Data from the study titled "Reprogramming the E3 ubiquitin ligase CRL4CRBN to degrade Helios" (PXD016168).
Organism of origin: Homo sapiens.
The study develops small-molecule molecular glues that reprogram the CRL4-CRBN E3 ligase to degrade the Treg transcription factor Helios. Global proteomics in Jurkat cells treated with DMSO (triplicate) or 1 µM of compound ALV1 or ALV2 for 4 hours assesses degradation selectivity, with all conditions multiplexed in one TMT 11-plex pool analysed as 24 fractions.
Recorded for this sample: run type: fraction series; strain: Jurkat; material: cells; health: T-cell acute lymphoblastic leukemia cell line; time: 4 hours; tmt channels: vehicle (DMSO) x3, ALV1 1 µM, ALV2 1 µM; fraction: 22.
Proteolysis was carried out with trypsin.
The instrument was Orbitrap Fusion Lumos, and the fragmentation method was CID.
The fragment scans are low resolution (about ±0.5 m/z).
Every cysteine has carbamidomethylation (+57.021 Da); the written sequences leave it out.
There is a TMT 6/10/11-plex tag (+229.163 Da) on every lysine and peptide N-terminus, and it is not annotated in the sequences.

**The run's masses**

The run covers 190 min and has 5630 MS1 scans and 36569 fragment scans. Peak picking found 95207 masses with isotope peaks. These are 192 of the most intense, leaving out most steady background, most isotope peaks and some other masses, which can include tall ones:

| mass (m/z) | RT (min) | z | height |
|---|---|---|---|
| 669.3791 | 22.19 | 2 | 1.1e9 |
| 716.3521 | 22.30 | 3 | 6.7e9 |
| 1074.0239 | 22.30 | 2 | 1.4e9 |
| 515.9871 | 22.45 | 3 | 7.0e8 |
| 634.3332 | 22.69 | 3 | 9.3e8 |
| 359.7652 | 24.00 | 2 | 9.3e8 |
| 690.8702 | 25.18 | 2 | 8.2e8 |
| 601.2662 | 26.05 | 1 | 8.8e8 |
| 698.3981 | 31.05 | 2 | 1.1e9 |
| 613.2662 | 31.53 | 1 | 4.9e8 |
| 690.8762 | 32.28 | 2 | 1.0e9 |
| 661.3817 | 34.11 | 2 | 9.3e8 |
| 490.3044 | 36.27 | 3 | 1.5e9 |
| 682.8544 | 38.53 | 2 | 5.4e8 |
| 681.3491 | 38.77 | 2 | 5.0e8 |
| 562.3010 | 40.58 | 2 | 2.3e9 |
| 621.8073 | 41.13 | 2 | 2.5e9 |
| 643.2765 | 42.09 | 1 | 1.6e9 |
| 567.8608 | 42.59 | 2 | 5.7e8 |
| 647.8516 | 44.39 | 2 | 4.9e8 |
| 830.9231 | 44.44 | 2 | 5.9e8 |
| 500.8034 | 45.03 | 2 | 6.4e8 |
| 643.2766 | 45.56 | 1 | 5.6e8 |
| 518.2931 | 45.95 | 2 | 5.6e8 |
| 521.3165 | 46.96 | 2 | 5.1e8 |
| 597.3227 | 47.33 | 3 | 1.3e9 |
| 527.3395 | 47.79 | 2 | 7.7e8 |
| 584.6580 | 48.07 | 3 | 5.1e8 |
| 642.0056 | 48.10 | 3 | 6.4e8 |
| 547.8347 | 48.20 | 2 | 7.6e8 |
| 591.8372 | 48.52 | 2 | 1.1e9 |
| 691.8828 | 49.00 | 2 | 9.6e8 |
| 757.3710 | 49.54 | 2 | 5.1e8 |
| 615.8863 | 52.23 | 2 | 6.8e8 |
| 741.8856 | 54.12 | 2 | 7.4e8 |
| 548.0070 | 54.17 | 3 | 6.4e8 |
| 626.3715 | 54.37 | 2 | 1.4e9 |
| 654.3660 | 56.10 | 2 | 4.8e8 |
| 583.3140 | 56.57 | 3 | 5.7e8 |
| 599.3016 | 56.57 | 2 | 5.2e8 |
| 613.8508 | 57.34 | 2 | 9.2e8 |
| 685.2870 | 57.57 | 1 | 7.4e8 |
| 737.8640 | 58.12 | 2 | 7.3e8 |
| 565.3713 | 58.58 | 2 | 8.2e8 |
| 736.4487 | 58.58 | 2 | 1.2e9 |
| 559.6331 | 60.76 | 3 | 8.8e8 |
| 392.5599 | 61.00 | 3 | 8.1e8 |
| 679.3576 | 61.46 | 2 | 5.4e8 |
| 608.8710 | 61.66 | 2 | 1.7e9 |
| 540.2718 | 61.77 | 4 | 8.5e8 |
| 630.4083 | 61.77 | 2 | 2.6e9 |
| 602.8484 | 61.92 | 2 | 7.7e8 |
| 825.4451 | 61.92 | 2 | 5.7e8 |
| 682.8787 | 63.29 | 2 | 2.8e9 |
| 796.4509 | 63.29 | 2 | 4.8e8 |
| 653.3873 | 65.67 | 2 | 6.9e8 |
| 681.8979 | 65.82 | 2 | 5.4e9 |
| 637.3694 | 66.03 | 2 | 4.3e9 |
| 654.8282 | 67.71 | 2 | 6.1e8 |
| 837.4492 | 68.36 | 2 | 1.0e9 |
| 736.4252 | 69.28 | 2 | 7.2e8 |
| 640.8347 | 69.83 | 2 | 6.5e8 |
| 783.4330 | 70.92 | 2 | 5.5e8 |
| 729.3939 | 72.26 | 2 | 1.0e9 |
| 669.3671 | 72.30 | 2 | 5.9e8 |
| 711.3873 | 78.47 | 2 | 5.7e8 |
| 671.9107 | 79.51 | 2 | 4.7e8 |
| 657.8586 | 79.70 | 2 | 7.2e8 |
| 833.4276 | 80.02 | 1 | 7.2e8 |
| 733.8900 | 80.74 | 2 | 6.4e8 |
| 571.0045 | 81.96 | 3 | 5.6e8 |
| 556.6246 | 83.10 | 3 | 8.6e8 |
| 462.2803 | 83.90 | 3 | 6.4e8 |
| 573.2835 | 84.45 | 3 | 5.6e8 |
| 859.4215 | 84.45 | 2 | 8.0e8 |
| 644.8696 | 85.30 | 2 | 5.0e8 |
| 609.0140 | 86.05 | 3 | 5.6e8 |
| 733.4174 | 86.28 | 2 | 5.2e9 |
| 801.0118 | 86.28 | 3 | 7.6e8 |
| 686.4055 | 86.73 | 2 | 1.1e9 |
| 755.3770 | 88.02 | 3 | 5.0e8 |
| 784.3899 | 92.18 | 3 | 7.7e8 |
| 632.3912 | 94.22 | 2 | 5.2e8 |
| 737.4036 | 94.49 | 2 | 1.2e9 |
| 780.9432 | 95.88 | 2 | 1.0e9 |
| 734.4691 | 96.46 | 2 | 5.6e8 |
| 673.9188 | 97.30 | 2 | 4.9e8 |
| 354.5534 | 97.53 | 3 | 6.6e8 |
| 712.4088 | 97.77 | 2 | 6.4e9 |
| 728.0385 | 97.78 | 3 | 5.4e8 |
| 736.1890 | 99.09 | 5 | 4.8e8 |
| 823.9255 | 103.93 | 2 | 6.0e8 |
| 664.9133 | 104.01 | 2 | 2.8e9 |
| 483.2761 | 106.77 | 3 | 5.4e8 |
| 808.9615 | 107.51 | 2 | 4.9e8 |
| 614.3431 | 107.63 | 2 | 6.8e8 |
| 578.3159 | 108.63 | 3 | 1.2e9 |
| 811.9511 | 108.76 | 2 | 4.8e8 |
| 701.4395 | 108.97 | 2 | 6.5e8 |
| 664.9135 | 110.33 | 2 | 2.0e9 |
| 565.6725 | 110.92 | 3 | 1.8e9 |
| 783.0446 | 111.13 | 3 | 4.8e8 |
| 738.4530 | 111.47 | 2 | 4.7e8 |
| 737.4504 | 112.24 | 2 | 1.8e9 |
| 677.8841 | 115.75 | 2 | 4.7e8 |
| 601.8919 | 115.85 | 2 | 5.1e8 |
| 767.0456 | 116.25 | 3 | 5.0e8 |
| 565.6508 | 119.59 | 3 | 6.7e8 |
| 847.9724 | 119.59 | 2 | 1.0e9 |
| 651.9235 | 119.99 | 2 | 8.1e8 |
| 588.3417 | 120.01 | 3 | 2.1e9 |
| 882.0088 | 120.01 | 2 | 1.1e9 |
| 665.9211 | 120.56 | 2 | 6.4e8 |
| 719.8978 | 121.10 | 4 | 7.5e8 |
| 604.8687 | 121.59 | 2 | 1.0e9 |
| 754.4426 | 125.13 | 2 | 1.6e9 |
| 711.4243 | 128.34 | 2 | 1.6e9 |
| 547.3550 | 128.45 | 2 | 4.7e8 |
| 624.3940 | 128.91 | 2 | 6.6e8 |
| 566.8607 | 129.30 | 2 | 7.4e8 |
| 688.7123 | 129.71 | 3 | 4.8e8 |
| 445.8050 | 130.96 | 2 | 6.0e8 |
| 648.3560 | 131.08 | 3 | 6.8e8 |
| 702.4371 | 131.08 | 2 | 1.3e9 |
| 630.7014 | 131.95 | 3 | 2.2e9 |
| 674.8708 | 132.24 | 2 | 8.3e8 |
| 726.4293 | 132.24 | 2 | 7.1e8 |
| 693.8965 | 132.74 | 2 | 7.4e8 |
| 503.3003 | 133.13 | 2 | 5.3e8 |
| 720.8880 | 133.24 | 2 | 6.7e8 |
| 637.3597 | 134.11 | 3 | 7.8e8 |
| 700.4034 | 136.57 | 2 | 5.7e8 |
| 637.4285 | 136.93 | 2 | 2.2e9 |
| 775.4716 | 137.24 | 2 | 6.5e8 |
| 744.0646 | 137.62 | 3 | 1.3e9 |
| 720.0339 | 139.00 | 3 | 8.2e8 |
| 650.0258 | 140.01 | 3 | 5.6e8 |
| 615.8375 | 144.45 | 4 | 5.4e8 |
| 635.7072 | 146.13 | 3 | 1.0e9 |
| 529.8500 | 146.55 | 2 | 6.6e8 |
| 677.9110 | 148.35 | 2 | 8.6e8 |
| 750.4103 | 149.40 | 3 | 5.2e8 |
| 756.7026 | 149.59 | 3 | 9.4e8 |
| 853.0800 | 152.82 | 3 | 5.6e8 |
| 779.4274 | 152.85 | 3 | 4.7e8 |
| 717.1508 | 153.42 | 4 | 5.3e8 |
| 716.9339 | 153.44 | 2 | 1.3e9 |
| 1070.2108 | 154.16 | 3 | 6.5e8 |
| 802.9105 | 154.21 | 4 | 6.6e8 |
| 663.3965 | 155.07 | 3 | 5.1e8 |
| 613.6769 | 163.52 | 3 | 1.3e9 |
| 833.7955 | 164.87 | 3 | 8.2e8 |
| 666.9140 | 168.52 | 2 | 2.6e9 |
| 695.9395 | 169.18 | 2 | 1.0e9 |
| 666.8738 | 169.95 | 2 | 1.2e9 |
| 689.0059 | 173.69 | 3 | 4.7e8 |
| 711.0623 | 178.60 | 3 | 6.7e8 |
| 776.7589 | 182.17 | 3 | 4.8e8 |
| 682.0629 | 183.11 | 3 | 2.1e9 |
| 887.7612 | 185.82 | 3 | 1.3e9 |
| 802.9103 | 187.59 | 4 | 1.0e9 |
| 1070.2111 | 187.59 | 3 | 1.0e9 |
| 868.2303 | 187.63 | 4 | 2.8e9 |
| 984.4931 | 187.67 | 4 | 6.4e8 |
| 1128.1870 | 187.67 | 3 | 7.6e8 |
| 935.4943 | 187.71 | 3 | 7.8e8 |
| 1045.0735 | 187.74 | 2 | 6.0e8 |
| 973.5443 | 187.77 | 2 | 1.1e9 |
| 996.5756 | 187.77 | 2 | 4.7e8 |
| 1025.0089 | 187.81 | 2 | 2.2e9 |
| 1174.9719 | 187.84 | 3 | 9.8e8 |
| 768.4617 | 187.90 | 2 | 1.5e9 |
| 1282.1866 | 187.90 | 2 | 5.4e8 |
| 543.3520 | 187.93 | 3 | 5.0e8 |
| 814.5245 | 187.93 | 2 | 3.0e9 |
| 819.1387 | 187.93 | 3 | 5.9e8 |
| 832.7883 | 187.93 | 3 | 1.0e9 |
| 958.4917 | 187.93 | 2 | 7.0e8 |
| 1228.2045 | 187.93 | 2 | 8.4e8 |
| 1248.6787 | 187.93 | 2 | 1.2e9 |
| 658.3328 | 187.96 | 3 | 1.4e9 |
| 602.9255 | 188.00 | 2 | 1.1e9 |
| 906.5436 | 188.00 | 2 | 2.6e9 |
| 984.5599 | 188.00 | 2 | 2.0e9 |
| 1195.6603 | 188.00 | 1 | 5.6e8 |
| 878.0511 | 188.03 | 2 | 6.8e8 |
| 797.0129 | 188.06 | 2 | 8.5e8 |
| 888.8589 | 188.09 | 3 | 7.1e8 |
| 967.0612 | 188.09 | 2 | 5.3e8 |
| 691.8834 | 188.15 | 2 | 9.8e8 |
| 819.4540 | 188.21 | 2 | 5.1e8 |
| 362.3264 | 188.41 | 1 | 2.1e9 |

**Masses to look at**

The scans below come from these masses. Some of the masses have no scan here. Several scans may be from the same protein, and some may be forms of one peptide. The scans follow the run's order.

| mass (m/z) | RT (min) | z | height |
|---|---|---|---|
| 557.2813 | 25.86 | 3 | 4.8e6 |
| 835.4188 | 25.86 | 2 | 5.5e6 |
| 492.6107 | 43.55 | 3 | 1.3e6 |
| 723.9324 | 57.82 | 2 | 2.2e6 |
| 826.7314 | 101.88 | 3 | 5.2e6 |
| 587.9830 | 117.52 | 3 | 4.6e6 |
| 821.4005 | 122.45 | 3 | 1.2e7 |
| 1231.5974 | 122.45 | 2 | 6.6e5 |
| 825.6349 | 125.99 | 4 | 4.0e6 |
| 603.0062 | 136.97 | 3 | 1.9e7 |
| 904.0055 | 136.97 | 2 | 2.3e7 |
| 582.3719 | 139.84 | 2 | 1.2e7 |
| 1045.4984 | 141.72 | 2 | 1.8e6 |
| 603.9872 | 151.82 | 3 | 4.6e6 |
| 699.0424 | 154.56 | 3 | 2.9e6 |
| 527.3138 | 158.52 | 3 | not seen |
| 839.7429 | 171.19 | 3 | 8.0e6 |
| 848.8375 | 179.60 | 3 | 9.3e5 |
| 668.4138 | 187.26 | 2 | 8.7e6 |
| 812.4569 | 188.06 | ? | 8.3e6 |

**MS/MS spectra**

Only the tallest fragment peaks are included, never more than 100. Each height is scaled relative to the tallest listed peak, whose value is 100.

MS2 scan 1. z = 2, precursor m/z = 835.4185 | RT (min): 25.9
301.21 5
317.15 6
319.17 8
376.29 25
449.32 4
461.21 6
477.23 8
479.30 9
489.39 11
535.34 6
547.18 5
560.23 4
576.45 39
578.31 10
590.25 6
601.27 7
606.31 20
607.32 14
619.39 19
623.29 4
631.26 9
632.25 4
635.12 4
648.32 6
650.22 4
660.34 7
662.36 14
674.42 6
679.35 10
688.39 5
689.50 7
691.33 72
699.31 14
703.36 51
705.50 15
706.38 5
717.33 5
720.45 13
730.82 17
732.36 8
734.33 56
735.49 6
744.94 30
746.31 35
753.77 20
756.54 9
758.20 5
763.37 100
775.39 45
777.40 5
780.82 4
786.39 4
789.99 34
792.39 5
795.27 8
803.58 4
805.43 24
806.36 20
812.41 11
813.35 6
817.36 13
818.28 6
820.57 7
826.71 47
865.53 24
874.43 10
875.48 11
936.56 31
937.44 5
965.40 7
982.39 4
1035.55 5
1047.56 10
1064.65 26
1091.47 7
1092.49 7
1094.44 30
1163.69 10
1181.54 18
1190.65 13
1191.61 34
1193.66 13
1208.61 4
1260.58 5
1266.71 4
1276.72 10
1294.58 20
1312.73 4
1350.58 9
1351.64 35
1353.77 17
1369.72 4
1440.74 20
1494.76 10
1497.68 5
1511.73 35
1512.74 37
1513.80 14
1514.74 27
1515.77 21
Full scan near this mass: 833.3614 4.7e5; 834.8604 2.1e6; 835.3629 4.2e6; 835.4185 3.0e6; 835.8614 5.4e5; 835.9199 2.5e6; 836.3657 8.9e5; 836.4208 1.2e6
Assigned peaks:
b4: 734.33
precursor-H2O^2: 826.71
y3: 576.45
y6: 936.56
b7: 1094.44
y7: 1064.65
y1: 376.29
y5: 865.53
b5: 805.43
b3: 606.31
b9: 1294.58
b8: 1181.54
y9: 1353.77
y4: 705.50
y8: 1193.66
y2: 489.39
y7-NH3: 1047.56
a3: 578.31
b2: 477.23
b6: 965.40
b4 13C: 735.49
b1: 317.15
a5: 777.40
y4-NH3: 688.39
b4-NH3: 717.33
a2: 449.32
Candidate peptides:
1. SCEQACESLK | 0.99
From: Probable helicase with zinc finger domain (HELZ, P42694)

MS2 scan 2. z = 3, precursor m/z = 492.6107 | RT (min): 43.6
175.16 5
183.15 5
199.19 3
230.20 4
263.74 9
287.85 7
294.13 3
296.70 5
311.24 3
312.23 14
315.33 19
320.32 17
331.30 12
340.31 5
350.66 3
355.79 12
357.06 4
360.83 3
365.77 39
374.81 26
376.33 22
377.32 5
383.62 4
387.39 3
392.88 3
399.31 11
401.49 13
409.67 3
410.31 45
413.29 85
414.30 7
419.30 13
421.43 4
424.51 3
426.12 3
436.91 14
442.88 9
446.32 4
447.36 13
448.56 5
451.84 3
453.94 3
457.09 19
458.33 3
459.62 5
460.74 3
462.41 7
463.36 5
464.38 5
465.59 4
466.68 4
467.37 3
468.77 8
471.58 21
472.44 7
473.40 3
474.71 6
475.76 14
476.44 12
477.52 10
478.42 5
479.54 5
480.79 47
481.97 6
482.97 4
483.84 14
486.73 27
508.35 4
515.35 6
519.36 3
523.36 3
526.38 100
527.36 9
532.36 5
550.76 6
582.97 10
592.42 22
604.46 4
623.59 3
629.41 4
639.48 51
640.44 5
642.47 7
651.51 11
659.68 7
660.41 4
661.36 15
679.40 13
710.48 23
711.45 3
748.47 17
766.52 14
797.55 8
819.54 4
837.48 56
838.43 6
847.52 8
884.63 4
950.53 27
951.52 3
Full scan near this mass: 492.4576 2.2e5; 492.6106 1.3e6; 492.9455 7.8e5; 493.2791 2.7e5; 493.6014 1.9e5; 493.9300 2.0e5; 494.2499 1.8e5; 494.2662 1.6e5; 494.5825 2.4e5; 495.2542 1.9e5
Assigned peaks:
y4: 526.38
y3: 413.29
b6: 837.48
y5: 639.48
b6-H2O^2: 410.31
precursor-H2O^3: 486.73
b7: 950.53
b5-H2O^2: 374.81
y6: 710.48
b3: 592.42
b5-H2O: 748.47
y5^2: 320.32
b4-H2O: 661.36
b5: 766.52
y2: 312.23
b7^2: 475.76
b4: 679.40
b6^2: 419.30
y6^2: 355.79
y7^2: 399.31
b10^2: 651.51
b9^2: 582.97
y4^2: 263.74
y4 13C: 527.36
y8^2: 442.88
y7: 797.55
y3 13C: 414.30
b6 13C: 838.43
y1: 175.16
y5 13C: 640.44
b2-H2O: 446.32
y4-H2O: 508.35
y8: 884.63
y6 13C: 711.45
b7 13C: 951.52
Candidate peptides:
1. FSQSSALITHR | 0.99
From: Zinc finger and SCAN domain-containing protein 2 (ZSCAN2, Q7Z7L9)

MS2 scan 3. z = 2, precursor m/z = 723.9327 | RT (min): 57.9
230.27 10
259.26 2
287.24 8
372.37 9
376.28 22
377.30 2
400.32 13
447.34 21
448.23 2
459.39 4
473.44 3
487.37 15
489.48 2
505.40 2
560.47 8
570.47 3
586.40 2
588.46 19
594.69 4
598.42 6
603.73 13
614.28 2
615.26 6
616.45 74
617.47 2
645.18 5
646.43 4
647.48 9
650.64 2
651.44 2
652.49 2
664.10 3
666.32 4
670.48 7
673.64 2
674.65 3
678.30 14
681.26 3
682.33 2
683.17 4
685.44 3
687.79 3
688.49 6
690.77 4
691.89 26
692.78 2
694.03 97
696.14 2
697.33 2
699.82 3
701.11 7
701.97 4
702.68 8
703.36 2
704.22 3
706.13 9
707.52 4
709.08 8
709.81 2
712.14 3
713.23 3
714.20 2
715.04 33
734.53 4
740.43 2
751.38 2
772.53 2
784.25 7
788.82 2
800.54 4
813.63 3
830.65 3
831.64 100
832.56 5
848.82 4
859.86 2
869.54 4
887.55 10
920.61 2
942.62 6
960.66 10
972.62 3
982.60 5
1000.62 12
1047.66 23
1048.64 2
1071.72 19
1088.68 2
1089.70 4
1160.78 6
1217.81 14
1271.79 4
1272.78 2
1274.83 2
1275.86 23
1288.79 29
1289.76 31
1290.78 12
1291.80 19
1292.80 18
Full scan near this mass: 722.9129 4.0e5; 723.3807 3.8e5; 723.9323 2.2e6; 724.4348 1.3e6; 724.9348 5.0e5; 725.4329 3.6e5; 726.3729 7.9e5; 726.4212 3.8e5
Assigned peaks:
y6: 831.64
b4: 616.45
precursor-H2O^2: 715.04
y8: 1047.66
y1: 376.28
y2: 447.34
a4: 588.46
b9: 1071.72
b3: 487.37
b2: 400.32
b8: 1000.62
y7: 960.66
b7: 887.55
y4: 647.48
a2: 372.37
y3: 560.47
b1: 287.24
b4-H2O: 598.42
y7-H2O: 942.62
y9: 1160.78
b8-H2O: 982.60
y6 13C: 832.56
b6: 800.54
a3: 459.39
y5: 734.53
b7-H2O: 869.54
a8: 972.62
y6-H2O: 813.63
a5: 685.44
y8 13C: 1048.64
a1: 259.26
b4 13C: 617.47
y1 13C: 377.30
y2 13C: 448.23
Candidate peptides:
1. GLSEPSSIAK | 0.99
From: Neuronal acetylcholine receptor subunit alpha-5 (CHRNA5, P30532)

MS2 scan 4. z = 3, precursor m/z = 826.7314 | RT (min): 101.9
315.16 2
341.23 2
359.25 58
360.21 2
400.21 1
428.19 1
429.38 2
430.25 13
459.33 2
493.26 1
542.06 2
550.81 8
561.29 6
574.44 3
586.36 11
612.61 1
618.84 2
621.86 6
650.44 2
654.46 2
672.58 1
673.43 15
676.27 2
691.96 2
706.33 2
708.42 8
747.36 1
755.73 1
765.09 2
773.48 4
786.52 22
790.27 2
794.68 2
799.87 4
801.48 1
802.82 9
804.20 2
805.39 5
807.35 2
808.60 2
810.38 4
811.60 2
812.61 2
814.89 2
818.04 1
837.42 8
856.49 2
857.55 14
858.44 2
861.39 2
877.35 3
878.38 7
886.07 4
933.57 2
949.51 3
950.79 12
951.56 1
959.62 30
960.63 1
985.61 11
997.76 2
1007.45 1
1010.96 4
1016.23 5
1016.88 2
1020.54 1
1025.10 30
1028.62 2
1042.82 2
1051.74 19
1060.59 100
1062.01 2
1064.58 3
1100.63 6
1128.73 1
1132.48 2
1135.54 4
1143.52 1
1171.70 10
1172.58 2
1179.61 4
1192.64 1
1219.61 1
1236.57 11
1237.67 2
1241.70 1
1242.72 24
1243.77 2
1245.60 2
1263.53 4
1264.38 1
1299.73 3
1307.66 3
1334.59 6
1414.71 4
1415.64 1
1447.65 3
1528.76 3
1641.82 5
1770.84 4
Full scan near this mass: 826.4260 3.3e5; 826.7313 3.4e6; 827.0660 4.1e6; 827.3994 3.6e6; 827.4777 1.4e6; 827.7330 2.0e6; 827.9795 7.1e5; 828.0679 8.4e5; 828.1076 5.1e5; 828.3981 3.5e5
Assigned peaks:
b18^2: 1060.59
y3: 359.25
b16^2: 959.62
b17^2: 1025.10
b10: 1242.72
b5: 786.52
b18-H2O^2: 1051.74
b4: 673.43
b6: 857.55
y4: 430.25
b16-H2O^2: 950.79
b7: 985.61
b9^2: 586.36
y11: 1236.57
b9: 1171.70
y15-NH3^2 or y15-H2O^2: 802.82
y7: 837.42
b8^2: 550.81
y6: 708.42
b8: 1100.63
b10^2: 621.86
y5: 561.29
b14: 1641.82
b12: 1414.71
y10: 1179.61
b15^2: 886.07
b15: 1770.84
y9: 1064.58
y12: 1307.66
b3: 574.44
b13: 1528.76
b11: 1299.73
b13^2: 765.09
y11^2: 618.84
y11 13C: 1237.67
y12^2: 654.46
b10 13C: 1243.77
b9 13C: 1172.58
y3 13C: 360.21
b6 13C: 858.44
b12 13C: 1415.64
Candidate peptides:
1. TQDVLAQDAAGDNLEM[Oxidation]MAPSR | 0.95
2. TQDVLAQDAAGDNLEMM[Oxidation]APSR | 0.05
From: Centrosomal protein of 131 kDa (CEP131, Q9UPN4)

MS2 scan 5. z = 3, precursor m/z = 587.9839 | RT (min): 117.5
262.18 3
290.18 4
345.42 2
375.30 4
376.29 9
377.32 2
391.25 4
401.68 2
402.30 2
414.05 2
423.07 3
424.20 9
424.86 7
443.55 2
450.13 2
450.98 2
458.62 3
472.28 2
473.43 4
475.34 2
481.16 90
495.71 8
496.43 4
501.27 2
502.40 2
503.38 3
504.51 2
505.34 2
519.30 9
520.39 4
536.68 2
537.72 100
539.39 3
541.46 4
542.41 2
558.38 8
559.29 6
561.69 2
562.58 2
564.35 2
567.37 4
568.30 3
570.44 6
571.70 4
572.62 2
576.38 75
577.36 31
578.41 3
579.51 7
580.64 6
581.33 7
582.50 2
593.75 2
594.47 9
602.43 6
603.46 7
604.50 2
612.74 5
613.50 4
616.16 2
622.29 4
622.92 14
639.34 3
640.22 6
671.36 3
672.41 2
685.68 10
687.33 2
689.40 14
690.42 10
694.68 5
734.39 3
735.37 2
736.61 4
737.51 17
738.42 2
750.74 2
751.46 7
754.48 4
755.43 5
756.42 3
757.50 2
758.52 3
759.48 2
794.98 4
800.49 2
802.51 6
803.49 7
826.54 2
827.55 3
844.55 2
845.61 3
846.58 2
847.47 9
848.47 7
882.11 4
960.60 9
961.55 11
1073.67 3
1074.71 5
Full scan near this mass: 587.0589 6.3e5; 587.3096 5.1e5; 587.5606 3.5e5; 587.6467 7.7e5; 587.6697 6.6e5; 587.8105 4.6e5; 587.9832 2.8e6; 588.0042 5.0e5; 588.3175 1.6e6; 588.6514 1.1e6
Assigned peaks:
b7^2: 537.72
b6^2: 481.16
y5: 576.38
y5 13C: 577.36
y6: 689.40
b5: 847.47
b5^2: 424.20
y4: 519.30
b6: 960.60
y5-H2O: 558.38
y7: 802.51
y3: 391.25
y4 13C: 520.39
y2: 290.18
b4: 734.39
b7: 1073.67
y4-H2O: 501.27
Candidate peptides:
1. CTDQLLLLGQTDR | 0.99
From: WD repeat-containing protein 11 (WDR11, Q9BZH6)

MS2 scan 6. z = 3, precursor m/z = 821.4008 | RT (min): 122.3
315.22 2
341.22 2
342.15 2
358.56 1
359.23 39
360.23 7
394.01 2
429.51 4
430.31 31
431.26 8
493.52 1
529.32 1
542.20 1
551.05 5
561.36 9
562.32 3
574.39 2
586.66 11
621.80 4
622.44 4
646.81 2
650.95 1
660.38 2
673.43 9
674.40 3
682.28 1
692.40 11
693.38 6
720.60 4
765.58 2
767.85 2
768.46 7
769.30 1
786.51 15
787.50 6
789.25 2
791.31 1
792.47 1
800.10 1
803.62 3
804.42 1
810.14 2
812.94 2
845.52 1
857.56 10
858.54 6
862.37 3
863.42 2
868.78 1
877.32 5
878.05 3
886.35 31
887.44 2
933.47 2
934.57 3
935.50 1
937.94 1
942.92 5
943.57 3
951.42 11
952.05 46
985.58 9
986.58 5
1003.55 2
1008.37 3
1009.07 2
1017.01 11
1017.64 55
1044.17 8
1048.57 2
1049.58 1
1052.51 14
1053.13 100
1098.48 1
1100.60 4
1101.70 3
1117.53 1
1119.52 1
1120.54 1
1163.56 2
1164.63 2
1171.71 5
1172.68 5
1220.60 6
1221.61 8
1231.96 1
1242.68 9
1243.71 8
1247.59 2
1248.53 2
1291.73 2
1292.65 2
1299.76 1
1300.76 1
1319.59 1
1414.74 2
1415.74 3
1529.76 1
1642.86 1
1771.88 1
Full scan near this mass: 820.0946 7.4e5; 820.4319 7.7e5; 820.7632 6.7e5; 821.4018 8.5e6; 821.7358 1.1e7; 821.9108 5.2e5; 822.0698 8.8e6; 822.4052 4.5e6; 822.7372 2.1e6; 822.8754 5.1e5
Relative to scan 4, the neutral mass is about 15.99 Da lighter. Recurring here: that scan's b10, b10^2, b11, b12, b15^2, y3, y4 and y5. Moved by the same mass, divided by the ion's charge: scan 4's b16^2 to 951.42, b17^2 to 1017.01, b18^2 to 1052.51, y6 to 692.40, y9 to 1048.57.
Assigned peaks:
y3: 359.23
y4: 430.31
b15^2: 886.35
b5: 786.51
b18^2: 1052.51
y6: 692.40
b9^2: 586.66
b16^2: 951.42
b17^2: 1017.01
b6: 857.56
b4: 673.43
b10: 1242.68
b7: 985.58
y5: 561.36
b10 13C: 1243.71
y3 13C: 360.23
b5-H2O: 768.46
b5 13C: 787.50
y11: 1220.60
b6 13C: 858.54
y6 13C: 693.38
b9: 1171.71
b7 13C: 986.58
b9 13C: 1172.68
b10^2: 621.80
b8: 1100.60
y15^2: 803.62
y8: 934.57
y5 13C: 562.32
y9: 1048.57
y12: 1291.73
y10: 1163.56
b12: 1414.74
y12 13C: 1292.65
y10 13C: 1164.63
b11: 1299.76
y9 13C: 1049.58
y8 13C: 935.50
b5-H2O 13C: 769.30
b11 13C: 1300.76
Candidate peptides:
1. TQDVLAQDAAGDNLEMMAPSR | 0.99
From: Centrosomal protein of 131 kDa (CEP131, Q9UPN4)

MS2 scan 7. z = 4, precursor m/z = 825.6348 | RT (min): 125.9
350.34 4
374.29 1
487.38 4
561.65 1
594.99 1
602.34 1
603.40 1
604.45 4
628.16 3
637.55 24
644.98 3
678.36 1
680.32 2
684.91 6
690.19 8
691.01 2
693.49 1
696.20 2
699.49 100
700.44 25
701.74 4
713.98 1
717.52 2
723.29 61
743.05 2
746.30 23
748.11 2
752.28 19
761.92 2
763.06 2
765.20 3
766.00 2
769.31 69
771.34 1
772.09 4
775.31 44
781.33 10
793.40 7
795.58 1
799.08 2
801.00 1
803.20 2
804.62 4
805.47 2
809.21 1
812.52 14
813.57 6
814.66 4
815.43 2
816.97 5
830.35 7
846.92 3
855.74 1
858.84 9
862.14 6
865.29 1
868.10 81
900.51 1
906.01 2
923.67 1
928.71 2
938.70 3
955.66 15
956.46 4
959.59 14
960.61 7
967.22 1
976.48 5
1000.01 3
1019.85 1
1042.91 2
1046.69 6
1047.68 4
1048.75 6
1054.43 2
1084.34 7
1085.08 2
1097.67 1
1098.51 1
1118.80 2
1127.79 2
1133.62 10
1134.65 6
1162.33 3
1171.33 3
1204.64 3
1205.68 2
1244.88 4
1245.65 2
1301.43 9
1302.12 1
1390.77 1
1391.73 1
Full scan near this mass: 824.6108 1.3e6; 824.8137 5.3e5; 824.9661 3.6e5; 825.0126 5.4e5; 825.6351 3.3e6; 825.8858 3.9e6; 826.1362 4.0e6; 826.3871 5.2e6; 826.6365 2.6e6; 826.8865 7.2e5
Assigned peaks:
y6: 699.49
b21^3: 868.10
b17^3: 723.29
y6 13C: 700.44
b15^3: 637.55
b18^3: 752.28
b15^2: 955.66
y7: 812.52
y8: 959.59
b19^3: 781.33
y10: 1133.62
b21^2: 1301.43
y8 13C: 960.61
y9: 1046.69
y7 13C: 813.57
y10 13C: 1134.65
y6^2: 350.34
y9 13C: 1047.68
y4: 487.38
y11: 1204.64
b10^2: 644.98
y11 13C: 1205.68
b14^2: 906.01
Candidate peptides:
1. GAM[Oxidation]MGCSNPHPHCQVWASSFLPDIAQR | 0.50
2. GAMM[Oxidation]GCSNPHPHCQVWASSFLPDIAQR | 0.50
From: Galactose-1-phosphate uridylyltransferase (GALT, P07902)

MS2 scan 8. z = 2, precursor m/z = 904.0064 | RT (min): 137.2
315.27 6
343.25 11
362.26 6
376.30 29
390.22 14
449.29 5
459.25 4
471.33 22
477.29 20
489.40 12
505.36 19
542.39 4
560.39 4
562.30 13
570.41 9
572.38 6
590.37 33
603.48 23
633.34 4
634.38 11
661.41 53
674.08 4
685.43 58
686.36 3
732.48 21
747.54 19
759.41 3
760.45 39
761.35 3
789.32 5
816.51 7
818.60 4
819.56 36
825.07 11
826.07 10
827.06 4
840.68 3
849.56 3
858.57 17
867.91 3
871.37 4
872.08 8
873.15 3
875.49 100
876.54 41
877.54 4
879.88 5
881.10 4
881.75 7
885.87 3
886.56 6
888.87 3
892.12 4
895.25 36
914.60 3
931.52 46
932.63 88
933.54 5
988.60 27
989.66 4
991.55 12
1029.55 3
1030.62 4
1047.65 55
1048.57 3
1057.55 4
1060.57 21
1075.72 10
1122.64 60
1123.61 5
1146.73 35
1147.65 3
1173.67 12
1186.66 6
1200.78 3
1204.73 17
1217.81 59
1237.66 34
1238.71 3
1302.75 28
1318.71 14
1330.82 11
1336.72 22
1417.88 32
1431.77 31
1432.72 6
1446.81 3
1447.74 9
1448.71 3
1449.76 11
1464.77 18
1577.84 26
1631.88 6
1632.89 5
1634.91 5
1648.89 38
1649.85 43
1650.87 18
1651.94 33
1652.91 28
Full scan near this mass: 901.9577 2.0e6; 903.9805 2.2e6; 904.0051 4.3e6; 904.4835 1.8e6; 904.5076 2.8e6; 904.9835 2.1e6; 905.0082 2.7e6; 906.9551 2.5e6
Assigned peaks:
b6: 875.49
y6: 932.63
y9: 1217.81
y7: 1047.65
b4: 661.41
b6 13C: 876.54
b5: 760.45
y5: 819.56
precursor-H2O^2: 895.25
y8: 1146.73
b3: 590.37
y11: 1417.88
b11: 1431.77
y1: 376.30
b7: 988.60
y3: 603.48
y2-H2O: 471.33
y4: 732.48
b2: 477.29
b9: 1204.73
b10: 1318.71
b1: 390.22
a3: 562.30
y2: 489.40
y10: 1330.82
b8: 1075.72
b9-H2O: 1186.66
a1: 362.26
b3-H2O: 572.38
b11 13C: 1432.72
y6 13C: 933.54
a2: 449.29
b7 13C: 989.66
y7-NH3: 1030.62
b2-H2O: 459.25
b8-H2O: 1057.55
a4: 633.34
y9-NH3: 1200.78
y7 13C: 1048.57
y7-H2O: 1029.55
y8 13C: 1147.65
b5 13C: 761.35
y6-H2O: 914.60
Candidate peptides:
1. CSIAVDISENLK | 0.99
From: Ribonuclease P protein subunit p38 (RPP38, P78345)

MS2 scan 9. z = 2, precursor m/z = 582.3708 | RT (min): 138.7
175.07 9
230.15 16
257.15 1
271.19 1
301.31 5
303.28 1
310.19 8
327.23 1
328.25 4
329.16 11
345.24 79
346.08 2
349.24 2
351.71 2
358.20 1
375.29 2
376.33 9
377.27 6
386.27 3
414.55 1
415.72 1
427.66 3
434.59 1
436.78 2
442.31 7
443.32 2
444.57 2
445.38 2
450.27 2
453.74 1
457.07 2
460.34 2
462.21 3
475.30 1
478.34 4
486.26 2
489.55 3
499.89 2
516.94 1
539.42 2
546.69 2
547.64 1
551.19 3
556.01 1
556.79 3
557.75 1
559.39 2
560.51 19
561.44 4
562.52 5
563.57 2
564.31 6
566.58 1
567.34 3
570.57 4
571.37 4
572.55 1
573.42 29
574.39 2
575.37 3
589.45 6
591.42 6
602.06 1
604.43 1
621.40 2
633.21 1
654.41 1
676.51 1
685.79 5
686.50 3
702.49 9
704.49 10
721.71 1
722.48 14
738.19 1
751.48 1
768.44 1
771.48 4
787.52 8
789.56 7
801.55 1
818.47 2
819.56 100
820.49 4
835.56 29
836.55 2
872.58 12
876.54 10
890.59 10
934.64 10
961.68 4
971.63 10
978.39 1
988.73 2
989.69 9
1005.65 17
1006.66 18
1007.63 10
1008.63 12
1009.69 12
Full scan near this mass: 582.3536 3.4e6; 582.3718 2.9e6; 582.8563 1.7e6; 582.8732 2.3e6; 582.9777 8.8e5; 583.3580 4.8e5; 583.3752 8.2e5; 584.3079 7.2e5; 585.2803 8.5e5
Assigned peaks:
precursor-H2O^2: 573.42
y7: 835.56
y6: 722.48
b6-H2O: 872.58
b1: 329.16
y6-H2O: 704.49
b7-H2O: 971.63
b6: 890.59
b7: 989.69
b4: 702.49
y1: 175.07
b2: 442.31
b5: 789.56
b3: 589.45
a1: 301.31
a7: 961.68
b3-H2O: 571.37
b5-H2O: 771.48
y5: 575.37
y4: 462.21
y7 13C: 836.55
b2 13C: 443.32
b3-H2O 13C: 572.55
Candidate peptides:
1. VLFLSTVR | 0.99
From: Probable helicase with zinc finger domain (HELZ, P42694)

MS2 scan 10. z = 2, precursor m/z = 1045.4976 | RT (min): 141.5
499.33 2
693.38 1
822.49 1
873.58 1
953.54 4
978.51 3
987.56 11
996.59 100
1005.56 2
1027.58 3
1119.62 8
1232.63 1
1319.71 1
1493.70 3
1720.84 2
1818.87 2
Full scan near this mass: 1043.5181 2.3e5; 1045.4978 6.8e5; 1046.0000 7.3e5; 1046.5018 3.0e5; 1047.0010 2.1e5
Assigned peaks:
precursor-H3PO4^2: 996.59
y9: 1119.62
b7-H2O: 953.54
y13: 1493.70
y8-NH3: 1005.56
b14-H3PO4: 1720.84
b14: 1818.87
b3-H3PO4: 499.33
y11: 1319.71
y10: 1232.63
b7-H3PO4: 873.58
y5: 693.38
y6: 822.49
Candidate peptides:
1. TVS[Phospho]SSSLPSLEEYEPR | 0.65
2. T[Phospho]VSSSSLPSLEEYEPR | 0.15
From: Probable helicase with zinc finger domain (HELZ, P42694), if the peptide is right

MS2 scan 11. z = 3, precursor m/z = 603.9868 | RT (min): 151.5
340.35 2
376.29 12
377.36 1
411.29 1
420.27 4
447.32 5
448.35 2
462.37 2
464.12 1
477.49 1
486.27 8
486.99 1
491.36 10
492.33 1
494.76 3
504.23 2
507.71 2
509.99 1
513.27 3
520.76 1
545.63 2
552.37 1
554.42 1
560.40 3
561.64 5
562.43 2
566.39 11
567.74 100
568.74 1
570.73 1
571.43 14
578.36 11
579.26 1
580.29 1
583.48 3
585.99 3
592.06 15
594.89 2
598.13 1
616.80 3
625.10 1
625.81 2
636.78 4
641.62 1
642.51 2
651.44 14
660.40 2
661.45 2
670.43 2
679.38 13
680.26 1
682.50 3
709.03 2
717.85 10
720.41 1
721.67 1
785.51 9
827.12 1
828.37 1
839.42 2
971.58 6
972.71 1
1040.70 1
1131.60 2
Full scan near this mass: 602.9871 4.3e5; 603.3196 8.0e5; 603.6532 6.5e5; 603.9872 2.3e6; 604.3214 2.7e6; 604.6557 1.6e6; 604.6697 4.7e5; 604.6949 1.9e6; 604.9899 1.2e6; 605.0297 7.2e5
Assigned peaks:
b9-H2O^2: 651.44
b3: 571.43
y4: 679.38
y1: 376.29
y3: 578.36
b7^2: 566.39
y2: 491.36
b10^2: 717.85
b5: 785.51
b6^2: 486.27
b6: 971.58
y5^2: 420.27
b8^2: 616.80
y6^2: 513.27
y3-H2O: 560.40
b10-H2O^2: 709.03
y5: 839.42
y6-H2O^2: 504.23
b7: 1131.60
y4 13C: 680.26
y3 13C: 579.26
y2 13C: 492.33
y1 13C: 377.36
b6 13C: 972.71
Candidate peptides:
1. ILDVDWCTSDK | 0.99
From: WD repeat-containing protein 11 (WDR11, Q9BZH6)

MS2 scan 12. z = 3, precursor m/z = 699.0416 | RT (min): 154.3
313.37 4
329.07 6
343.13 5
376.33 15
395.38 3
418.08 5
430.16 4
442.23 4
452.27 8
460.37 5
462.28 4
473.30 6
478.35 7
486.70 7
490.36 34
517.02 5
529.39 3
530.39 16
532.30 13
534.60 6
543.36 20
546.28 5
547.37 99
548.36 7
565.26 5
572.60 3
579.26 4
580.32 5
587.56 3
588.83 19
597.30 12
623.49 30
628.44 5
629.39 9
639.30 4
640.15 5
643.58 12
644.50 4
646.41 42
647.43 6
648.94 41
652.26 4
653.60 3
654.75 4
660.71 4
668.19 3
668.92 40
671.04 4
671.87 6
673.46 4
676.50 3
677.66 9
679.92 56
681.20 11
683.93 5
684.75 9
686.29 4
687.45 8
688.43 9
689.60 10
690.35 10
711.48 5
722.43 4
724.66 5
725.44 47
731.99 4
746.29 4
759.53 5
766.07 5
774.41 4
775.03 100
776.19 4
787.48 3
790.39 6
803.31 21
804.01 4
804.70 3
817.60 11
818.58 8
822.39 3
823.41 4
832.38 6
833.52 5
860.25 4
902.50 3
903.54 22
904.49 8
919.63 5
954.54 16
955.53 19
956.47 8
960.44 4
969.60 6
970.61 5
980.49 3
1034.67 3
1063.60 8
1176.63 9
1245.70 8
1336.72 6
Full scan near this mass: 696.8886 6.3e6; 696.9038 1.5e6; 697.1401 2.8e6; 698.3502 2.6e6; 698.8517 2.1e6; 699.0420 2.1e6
Assigned peaks:
y11^2 or b11^2: 775.03
y3 or b3: 547.37
b10^2: 725.44
y4: 646.41
b9^2: 668.92
y2 or b2: 490.36
b6: 903.54
b12^2 or y12^2: 803.31
b8^2: 588.83
y3-NH3: 530.39
y1: 376.33
b7^2: 532.30
y8^2: 597.30
y4-NH3: 629.39
b8: 1176.63
b7: 1063.60
b6^2: 452.27
b6 13C: 904.49
b9: 1336.72
b5: 790.39
y4 13C: 647.43
y5: 759.53
y4-H2O: 628.44
y6: 919.63
y9^2: 653.60
y6-NH3: 902.50
Candidate peptides:
1. M[Oxidation]LGNEICLCIVGNK | 0.99
From: Ras-related protein Rab-21 (RAB21, Q9UL25)

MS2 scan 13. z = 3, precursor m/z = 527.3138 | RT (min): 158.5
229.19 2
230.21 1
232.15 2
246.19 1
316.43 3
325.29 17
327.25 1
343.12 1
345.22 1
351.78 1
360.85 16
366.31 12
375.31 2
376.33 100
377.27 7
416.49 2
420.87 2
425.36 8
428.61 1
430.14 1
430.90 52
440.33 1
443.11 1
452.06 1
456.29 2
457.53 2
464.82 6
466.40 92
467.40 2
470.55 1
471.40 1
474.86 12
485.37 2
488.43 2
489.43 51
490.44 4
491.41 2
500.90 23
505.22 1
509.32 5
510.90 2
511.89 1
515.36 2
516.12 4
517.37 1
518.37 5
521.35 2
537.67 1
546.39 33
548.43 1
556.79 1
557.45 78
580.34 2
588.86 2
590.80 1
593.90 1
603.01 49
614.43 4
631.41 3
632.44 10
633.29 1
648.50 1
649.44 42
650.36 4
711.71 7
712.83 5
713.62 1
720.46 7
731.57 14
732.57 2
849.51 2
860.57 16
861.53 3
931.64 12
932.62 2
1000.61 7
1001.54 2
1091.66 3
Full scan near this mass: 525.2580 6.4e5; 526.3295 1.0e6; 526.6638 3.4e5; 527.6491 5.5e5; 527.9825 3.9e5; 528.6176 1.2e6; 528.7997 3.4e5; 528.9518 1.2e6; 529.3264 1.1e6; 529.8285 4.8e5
Assigned peaks:
y1: 376.33
b7^2: 466.40
b6^2: 430.90
y2: 489.43
b9^2: 603.01
y3: 649.44
b8^2: 546.39
y3^2: 325.29
y4^2: 360.85
b6: 860.57
b5: 731.57
b5^2: 366.31
y6^2: 474.86
b7: 931.64
b4: 632.44
y5^2: 425.36
y4: 720.46
y1 13C: 377.27
y3 13C: 650.36
y2 13C: 490.44
b4-H2O: 614.43
b8: 1091.66
b6 13C: 861.53
y5: 849.51
b5 13C: 732.57
b7 13C: 932.62
b4 13C: 633.29
Candidate peptides:
1. AALFVEACLK | 0.99
From: WD repeat-containing protein 11 (WDR11, Q9BZH6)

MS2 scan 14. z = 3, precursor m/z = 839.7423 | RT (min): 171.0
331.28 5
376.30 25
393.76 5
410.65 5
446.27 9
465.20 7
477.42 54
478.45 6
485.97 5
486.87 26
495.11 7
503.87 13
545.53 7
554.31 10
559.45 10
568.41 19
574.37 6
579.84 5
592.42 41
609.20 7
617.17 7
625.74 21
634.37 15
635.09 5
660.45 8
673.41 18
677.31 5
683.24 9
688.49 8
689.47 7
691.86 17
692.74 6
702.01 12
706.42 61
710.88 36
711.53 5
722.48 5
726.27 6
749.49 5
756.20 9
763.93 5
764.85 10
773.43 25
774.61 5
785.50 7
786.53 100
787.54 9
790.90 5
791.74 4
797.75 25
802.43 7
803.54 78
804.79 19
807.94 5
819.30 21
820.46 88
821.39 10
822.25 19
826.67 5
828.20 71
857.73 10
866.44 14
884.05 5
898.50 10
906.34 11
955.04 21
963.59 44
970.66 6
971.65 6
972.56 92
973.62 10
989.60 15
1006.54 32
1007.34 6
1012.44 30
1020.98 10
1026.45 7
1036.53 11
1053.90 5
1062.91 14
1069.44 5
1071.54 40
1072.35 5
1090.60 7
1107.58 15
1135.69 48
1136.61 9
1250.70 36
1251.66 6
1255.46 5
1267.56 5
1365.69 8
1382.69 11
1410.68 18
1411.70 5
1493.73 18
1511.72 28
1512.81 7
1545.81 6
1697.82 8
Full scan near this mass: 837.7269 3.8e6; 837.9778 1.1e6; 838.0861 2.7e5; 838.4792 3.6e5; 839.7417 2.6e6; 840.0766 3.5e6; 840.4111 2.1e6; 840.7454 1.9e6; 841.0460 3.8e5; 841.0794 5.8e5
Assigned peaks:
b5: 786.53
b6: 972.56
y5: 820.46
y4: 706.42
y2: 477.42
b7: 1135.69
b13^2: 963.59
y3: 592.42
b15^2: 1071.54
b8: 1250.70
y6: 1006.54
b10: 1511.72
b6^2: 486.87
y10^2: 773.43
y1: 376.30
b7^2: 568.41
b9: 1410.68
b10-H2O: 1493.73
b4: 673.41
y9^2: 691.86
y8^2: 634.37
y7: 1107.58
y6-NH3: 989.60
y11^2: 866.44
y6^2: 503.87
y14^2: 1036.53
b12^2: 906.34
y9: 1382.69
y5 13C: 821.39
b14^2: 1020.98
b6 13C: 973.62
b3: 559.45
y7^2: 554.31
b10^2: 756.20
b5 13C: 787.54
b7 13C: 1136.61
b2: 446.27
b11: 1697.82
y4-H2O: 688.49
y5-H2O: 802.43
b10 13C: 1512.81
y7-NH3: 1090.60
b8 13C: 1251.66
y6 13C: 1007.34
y3-H2O: 574.37
y2 13C: 478.45
y10: 1545.81
y8: 1267.56
b9 13C: 1411.70
a1: 331.28
Candidate peptides:
1. ESLNLWYDCTWNNDTK | 0.99
From: Epithelial membrane protein 3 (EMP3, P54852)

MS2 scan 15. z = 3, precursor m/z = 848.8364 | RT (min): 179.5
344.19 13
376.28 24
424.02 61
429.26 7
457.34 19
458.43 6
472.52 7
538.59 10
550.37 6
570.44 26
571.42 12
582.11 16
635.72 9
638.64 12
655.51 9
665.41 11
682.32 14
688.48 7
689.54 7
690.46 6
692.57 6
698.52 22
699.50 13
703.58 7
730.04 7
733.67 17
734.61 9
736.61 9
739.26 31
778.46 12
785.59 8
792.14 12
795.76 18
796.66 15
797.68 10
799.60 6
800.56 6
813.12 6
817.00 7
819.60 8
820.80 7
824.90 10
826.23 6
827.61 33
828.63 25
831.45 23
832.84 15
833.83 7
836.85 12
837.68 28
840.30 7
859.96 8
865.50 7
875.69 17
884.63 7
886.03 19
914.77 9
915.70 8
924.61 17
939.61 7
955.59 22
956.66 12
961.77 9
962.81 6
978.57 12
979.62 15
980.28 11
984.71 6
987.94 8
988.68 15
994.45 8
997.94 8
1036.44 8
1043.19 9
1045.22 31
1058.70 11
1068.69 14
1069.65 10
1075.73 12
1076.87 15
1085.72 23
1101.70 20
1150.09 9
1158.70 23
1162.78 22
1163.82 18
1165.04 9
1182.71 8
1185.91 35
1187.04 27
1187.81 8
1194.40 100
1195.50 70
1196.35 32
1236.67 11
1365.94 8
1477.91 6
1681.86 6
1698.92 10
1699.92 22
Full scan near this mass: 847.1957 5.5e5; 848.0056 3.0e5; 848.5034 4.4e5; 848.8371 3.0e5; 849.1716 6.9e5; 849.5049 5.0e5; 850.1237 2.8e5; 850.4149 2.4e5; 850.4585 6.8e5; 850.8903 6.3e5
Assigned peaks:
y3^2: 424.02
b5: 827.61
y9^2: 739.26
b3: 570.44
y1: 376.28
y6: 1162.78
b4: 698.52
b6: 955.59
b2: 457.34
y10^2: 795.76
y6 13C: 1163.82
y2: 733.67
y6^2: 582.11
b7: 1068.69
b1: 344.19
y7^2: 638.64
b3 13C: 571.42
b6 13C: 956.66
y5: 1075.73
y5-NH3: 1058.70
y5^2: 538.59
b7 13C: 1069.65
b13: 1698.92
b9^2: 635.72
y4: 961.77
y2 13C: 734.61
b8: 1182.71
a2: 429.26
y9-H2O^2: 730.04
a5: 799.60
b13-NH3: 1681.86
b2 13C: 458.43
y4 13C: 962.81
Candidate peptides:
1. NLLQEQLNSLSNDIKK | 0.99
From: WD repeat-containing protein 11 (WDR11, Q9BZH6)

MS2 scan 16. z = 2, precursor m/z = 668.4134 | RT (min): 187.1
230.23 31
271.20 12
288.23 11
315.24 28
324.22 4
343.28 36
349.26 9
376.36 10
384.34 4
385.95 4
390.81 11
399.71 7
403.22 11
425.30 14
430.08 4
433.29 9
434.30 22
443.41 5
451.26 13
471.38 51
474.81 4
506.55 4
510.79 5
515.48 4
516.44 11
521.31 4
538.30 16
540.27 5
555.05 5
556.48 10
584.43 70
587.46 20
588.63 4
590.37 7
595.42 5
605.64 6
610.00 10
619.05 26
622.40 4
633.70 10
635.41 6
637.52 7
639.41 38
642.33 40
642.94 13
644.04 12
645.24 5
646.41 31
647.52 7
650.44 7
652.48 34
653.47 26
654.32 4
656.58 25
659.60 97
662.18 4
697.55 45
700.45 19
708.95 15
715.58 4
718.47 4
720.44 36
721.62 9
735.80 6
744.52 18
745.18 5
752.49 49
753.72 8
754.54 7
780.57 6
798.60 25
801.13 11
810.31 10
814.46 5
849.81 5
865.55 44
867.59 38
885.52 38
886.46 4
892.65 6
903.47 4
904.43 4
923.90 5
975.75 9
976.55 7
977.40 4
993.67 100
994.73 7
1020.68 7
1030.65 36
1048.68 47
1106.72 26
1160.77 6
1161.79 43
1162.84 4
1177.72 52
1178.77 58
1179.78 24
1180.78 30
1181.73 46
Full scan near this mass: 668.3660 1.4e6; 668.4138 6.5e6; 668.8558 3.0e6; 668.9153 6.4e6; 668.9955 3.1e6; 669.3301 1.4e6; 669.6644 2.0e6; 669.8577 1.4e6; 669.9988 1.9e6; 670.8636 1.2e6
Assigned peaks:
y8: 993.67
precursor-H2O^2: 659.60
b3: 584.43
b2: 471.38
y6: 752.49
b7: 1048.68
b4: 697.55
y7: 865.55
b8: 1161.79
b6: 885.52
y5: 639.41
b6-H2O: 867.59
b7-H2O: 1030.65
b1: 343.28
a1: 315.24
b5: 798.60
y3-NH3: 434.30
y4: 538.30
y3: 451.26
y2-NH3: 271.20
y2: 288.23
a3: 556.48
y3-H2O or y7^2: 433.29
y8 13C: 994.73
a7: 1020.68
b5-H2O: 780.57
a2: 443.41
y5-NH3: 622.40
y4-NH3: 521.31
b6 13C: 886.46
b8 13C: 1162.84
Candidate peptides:
1. LQILTSYLR | 0.99
From: G patch domain-containing protein 11 (GPATCH11, Q8N954)

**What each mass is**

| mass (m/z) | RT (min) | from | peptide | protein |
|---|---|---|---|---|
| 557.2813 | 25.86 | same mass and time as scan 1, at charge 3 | SCEQACESLK | HELZ |
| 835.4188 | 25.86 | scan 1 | SCEQACESLK | HELZ |
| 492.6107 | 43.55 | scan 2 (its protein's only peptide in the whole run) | FSQSSALITHR | ZSCAN2 (rests on one peptide) |
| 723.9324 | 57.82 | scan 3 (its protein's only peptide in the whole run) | GLSEPSSIAK | CHRNA5 (rests on one peptide) |
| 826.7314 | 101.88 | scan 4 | TQDVLAQDAAGDNLEM[Oxidation]MAPSR (site uncertain) | CEP131 |
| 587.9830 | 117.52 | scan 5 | CTDQLLLLGQTDR | WDR11 |
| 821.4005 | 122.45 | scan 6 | TQDVLAQDAAGDNLEMMAPSR | CEP131 |
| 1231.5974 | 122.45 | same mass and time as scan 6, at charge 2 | TQDVLAQDAAGDNLEMMAPSR | CEP131 |
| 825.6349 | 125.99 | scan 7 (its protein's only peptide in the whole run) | GAM[Oxidation]MGCSNPHPHCQVWASSFLPDIAQR (site uncertain) | GALT (rests on one peptide) |
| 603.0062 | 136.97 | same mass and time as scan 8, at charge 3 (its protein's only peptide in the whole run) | CSIAVDISENLK | RPP38 (rests on one peptide) |
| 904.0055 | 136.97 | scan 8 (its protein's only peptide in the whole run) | CSIAVDISENLK | RPP38 (rests on one peptide) |
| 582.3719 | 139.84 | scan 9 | VLFLSTVR | HELZ |
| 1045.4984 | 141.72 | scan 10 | TVS[Phospho]SSSLPSLEEYEPR (uncertain) | HELZ, if the peptide is right |
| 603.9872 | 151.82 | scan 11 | ILDVDWCTSDK | WDR11 |
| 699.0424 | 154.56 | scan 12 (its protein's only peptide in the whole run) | M[Oxidation]LGNEICLCIVGNK | RAB21 (rests on one peptide) |
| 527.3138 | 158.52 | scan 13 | AALFVEACLK | WDR11 |
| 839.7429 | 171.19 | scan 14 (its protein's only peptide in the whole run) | ESLNLWYDCTWNNDTK | EMP3 (rests on one peptide) |
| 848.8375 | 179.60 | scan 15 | NLLQEQLNSLSNDIKK | WDR11 |
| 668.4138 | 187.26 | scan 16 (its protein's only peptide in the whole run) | LQILTSYLR | GPATCH11 (rests on one peptide) |
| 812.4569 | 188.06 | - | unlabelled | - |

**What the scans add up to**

- Scans 1 and 9: 2 peptides of Probable helicase with zinc finger domain (HELZ, P42694). These scans cover residues 9-18 and 990-997 of its 1942 residues. Scan 10 may belong here too.
- Scans 5, 11, 13 and 15: 4 peptides of WD repeat-containing protein 11 (WDR11, Q9BZH6). These scans cover residues 798-808, 885-900, 1000-1012 and 1153-1162 of its 1224 residues.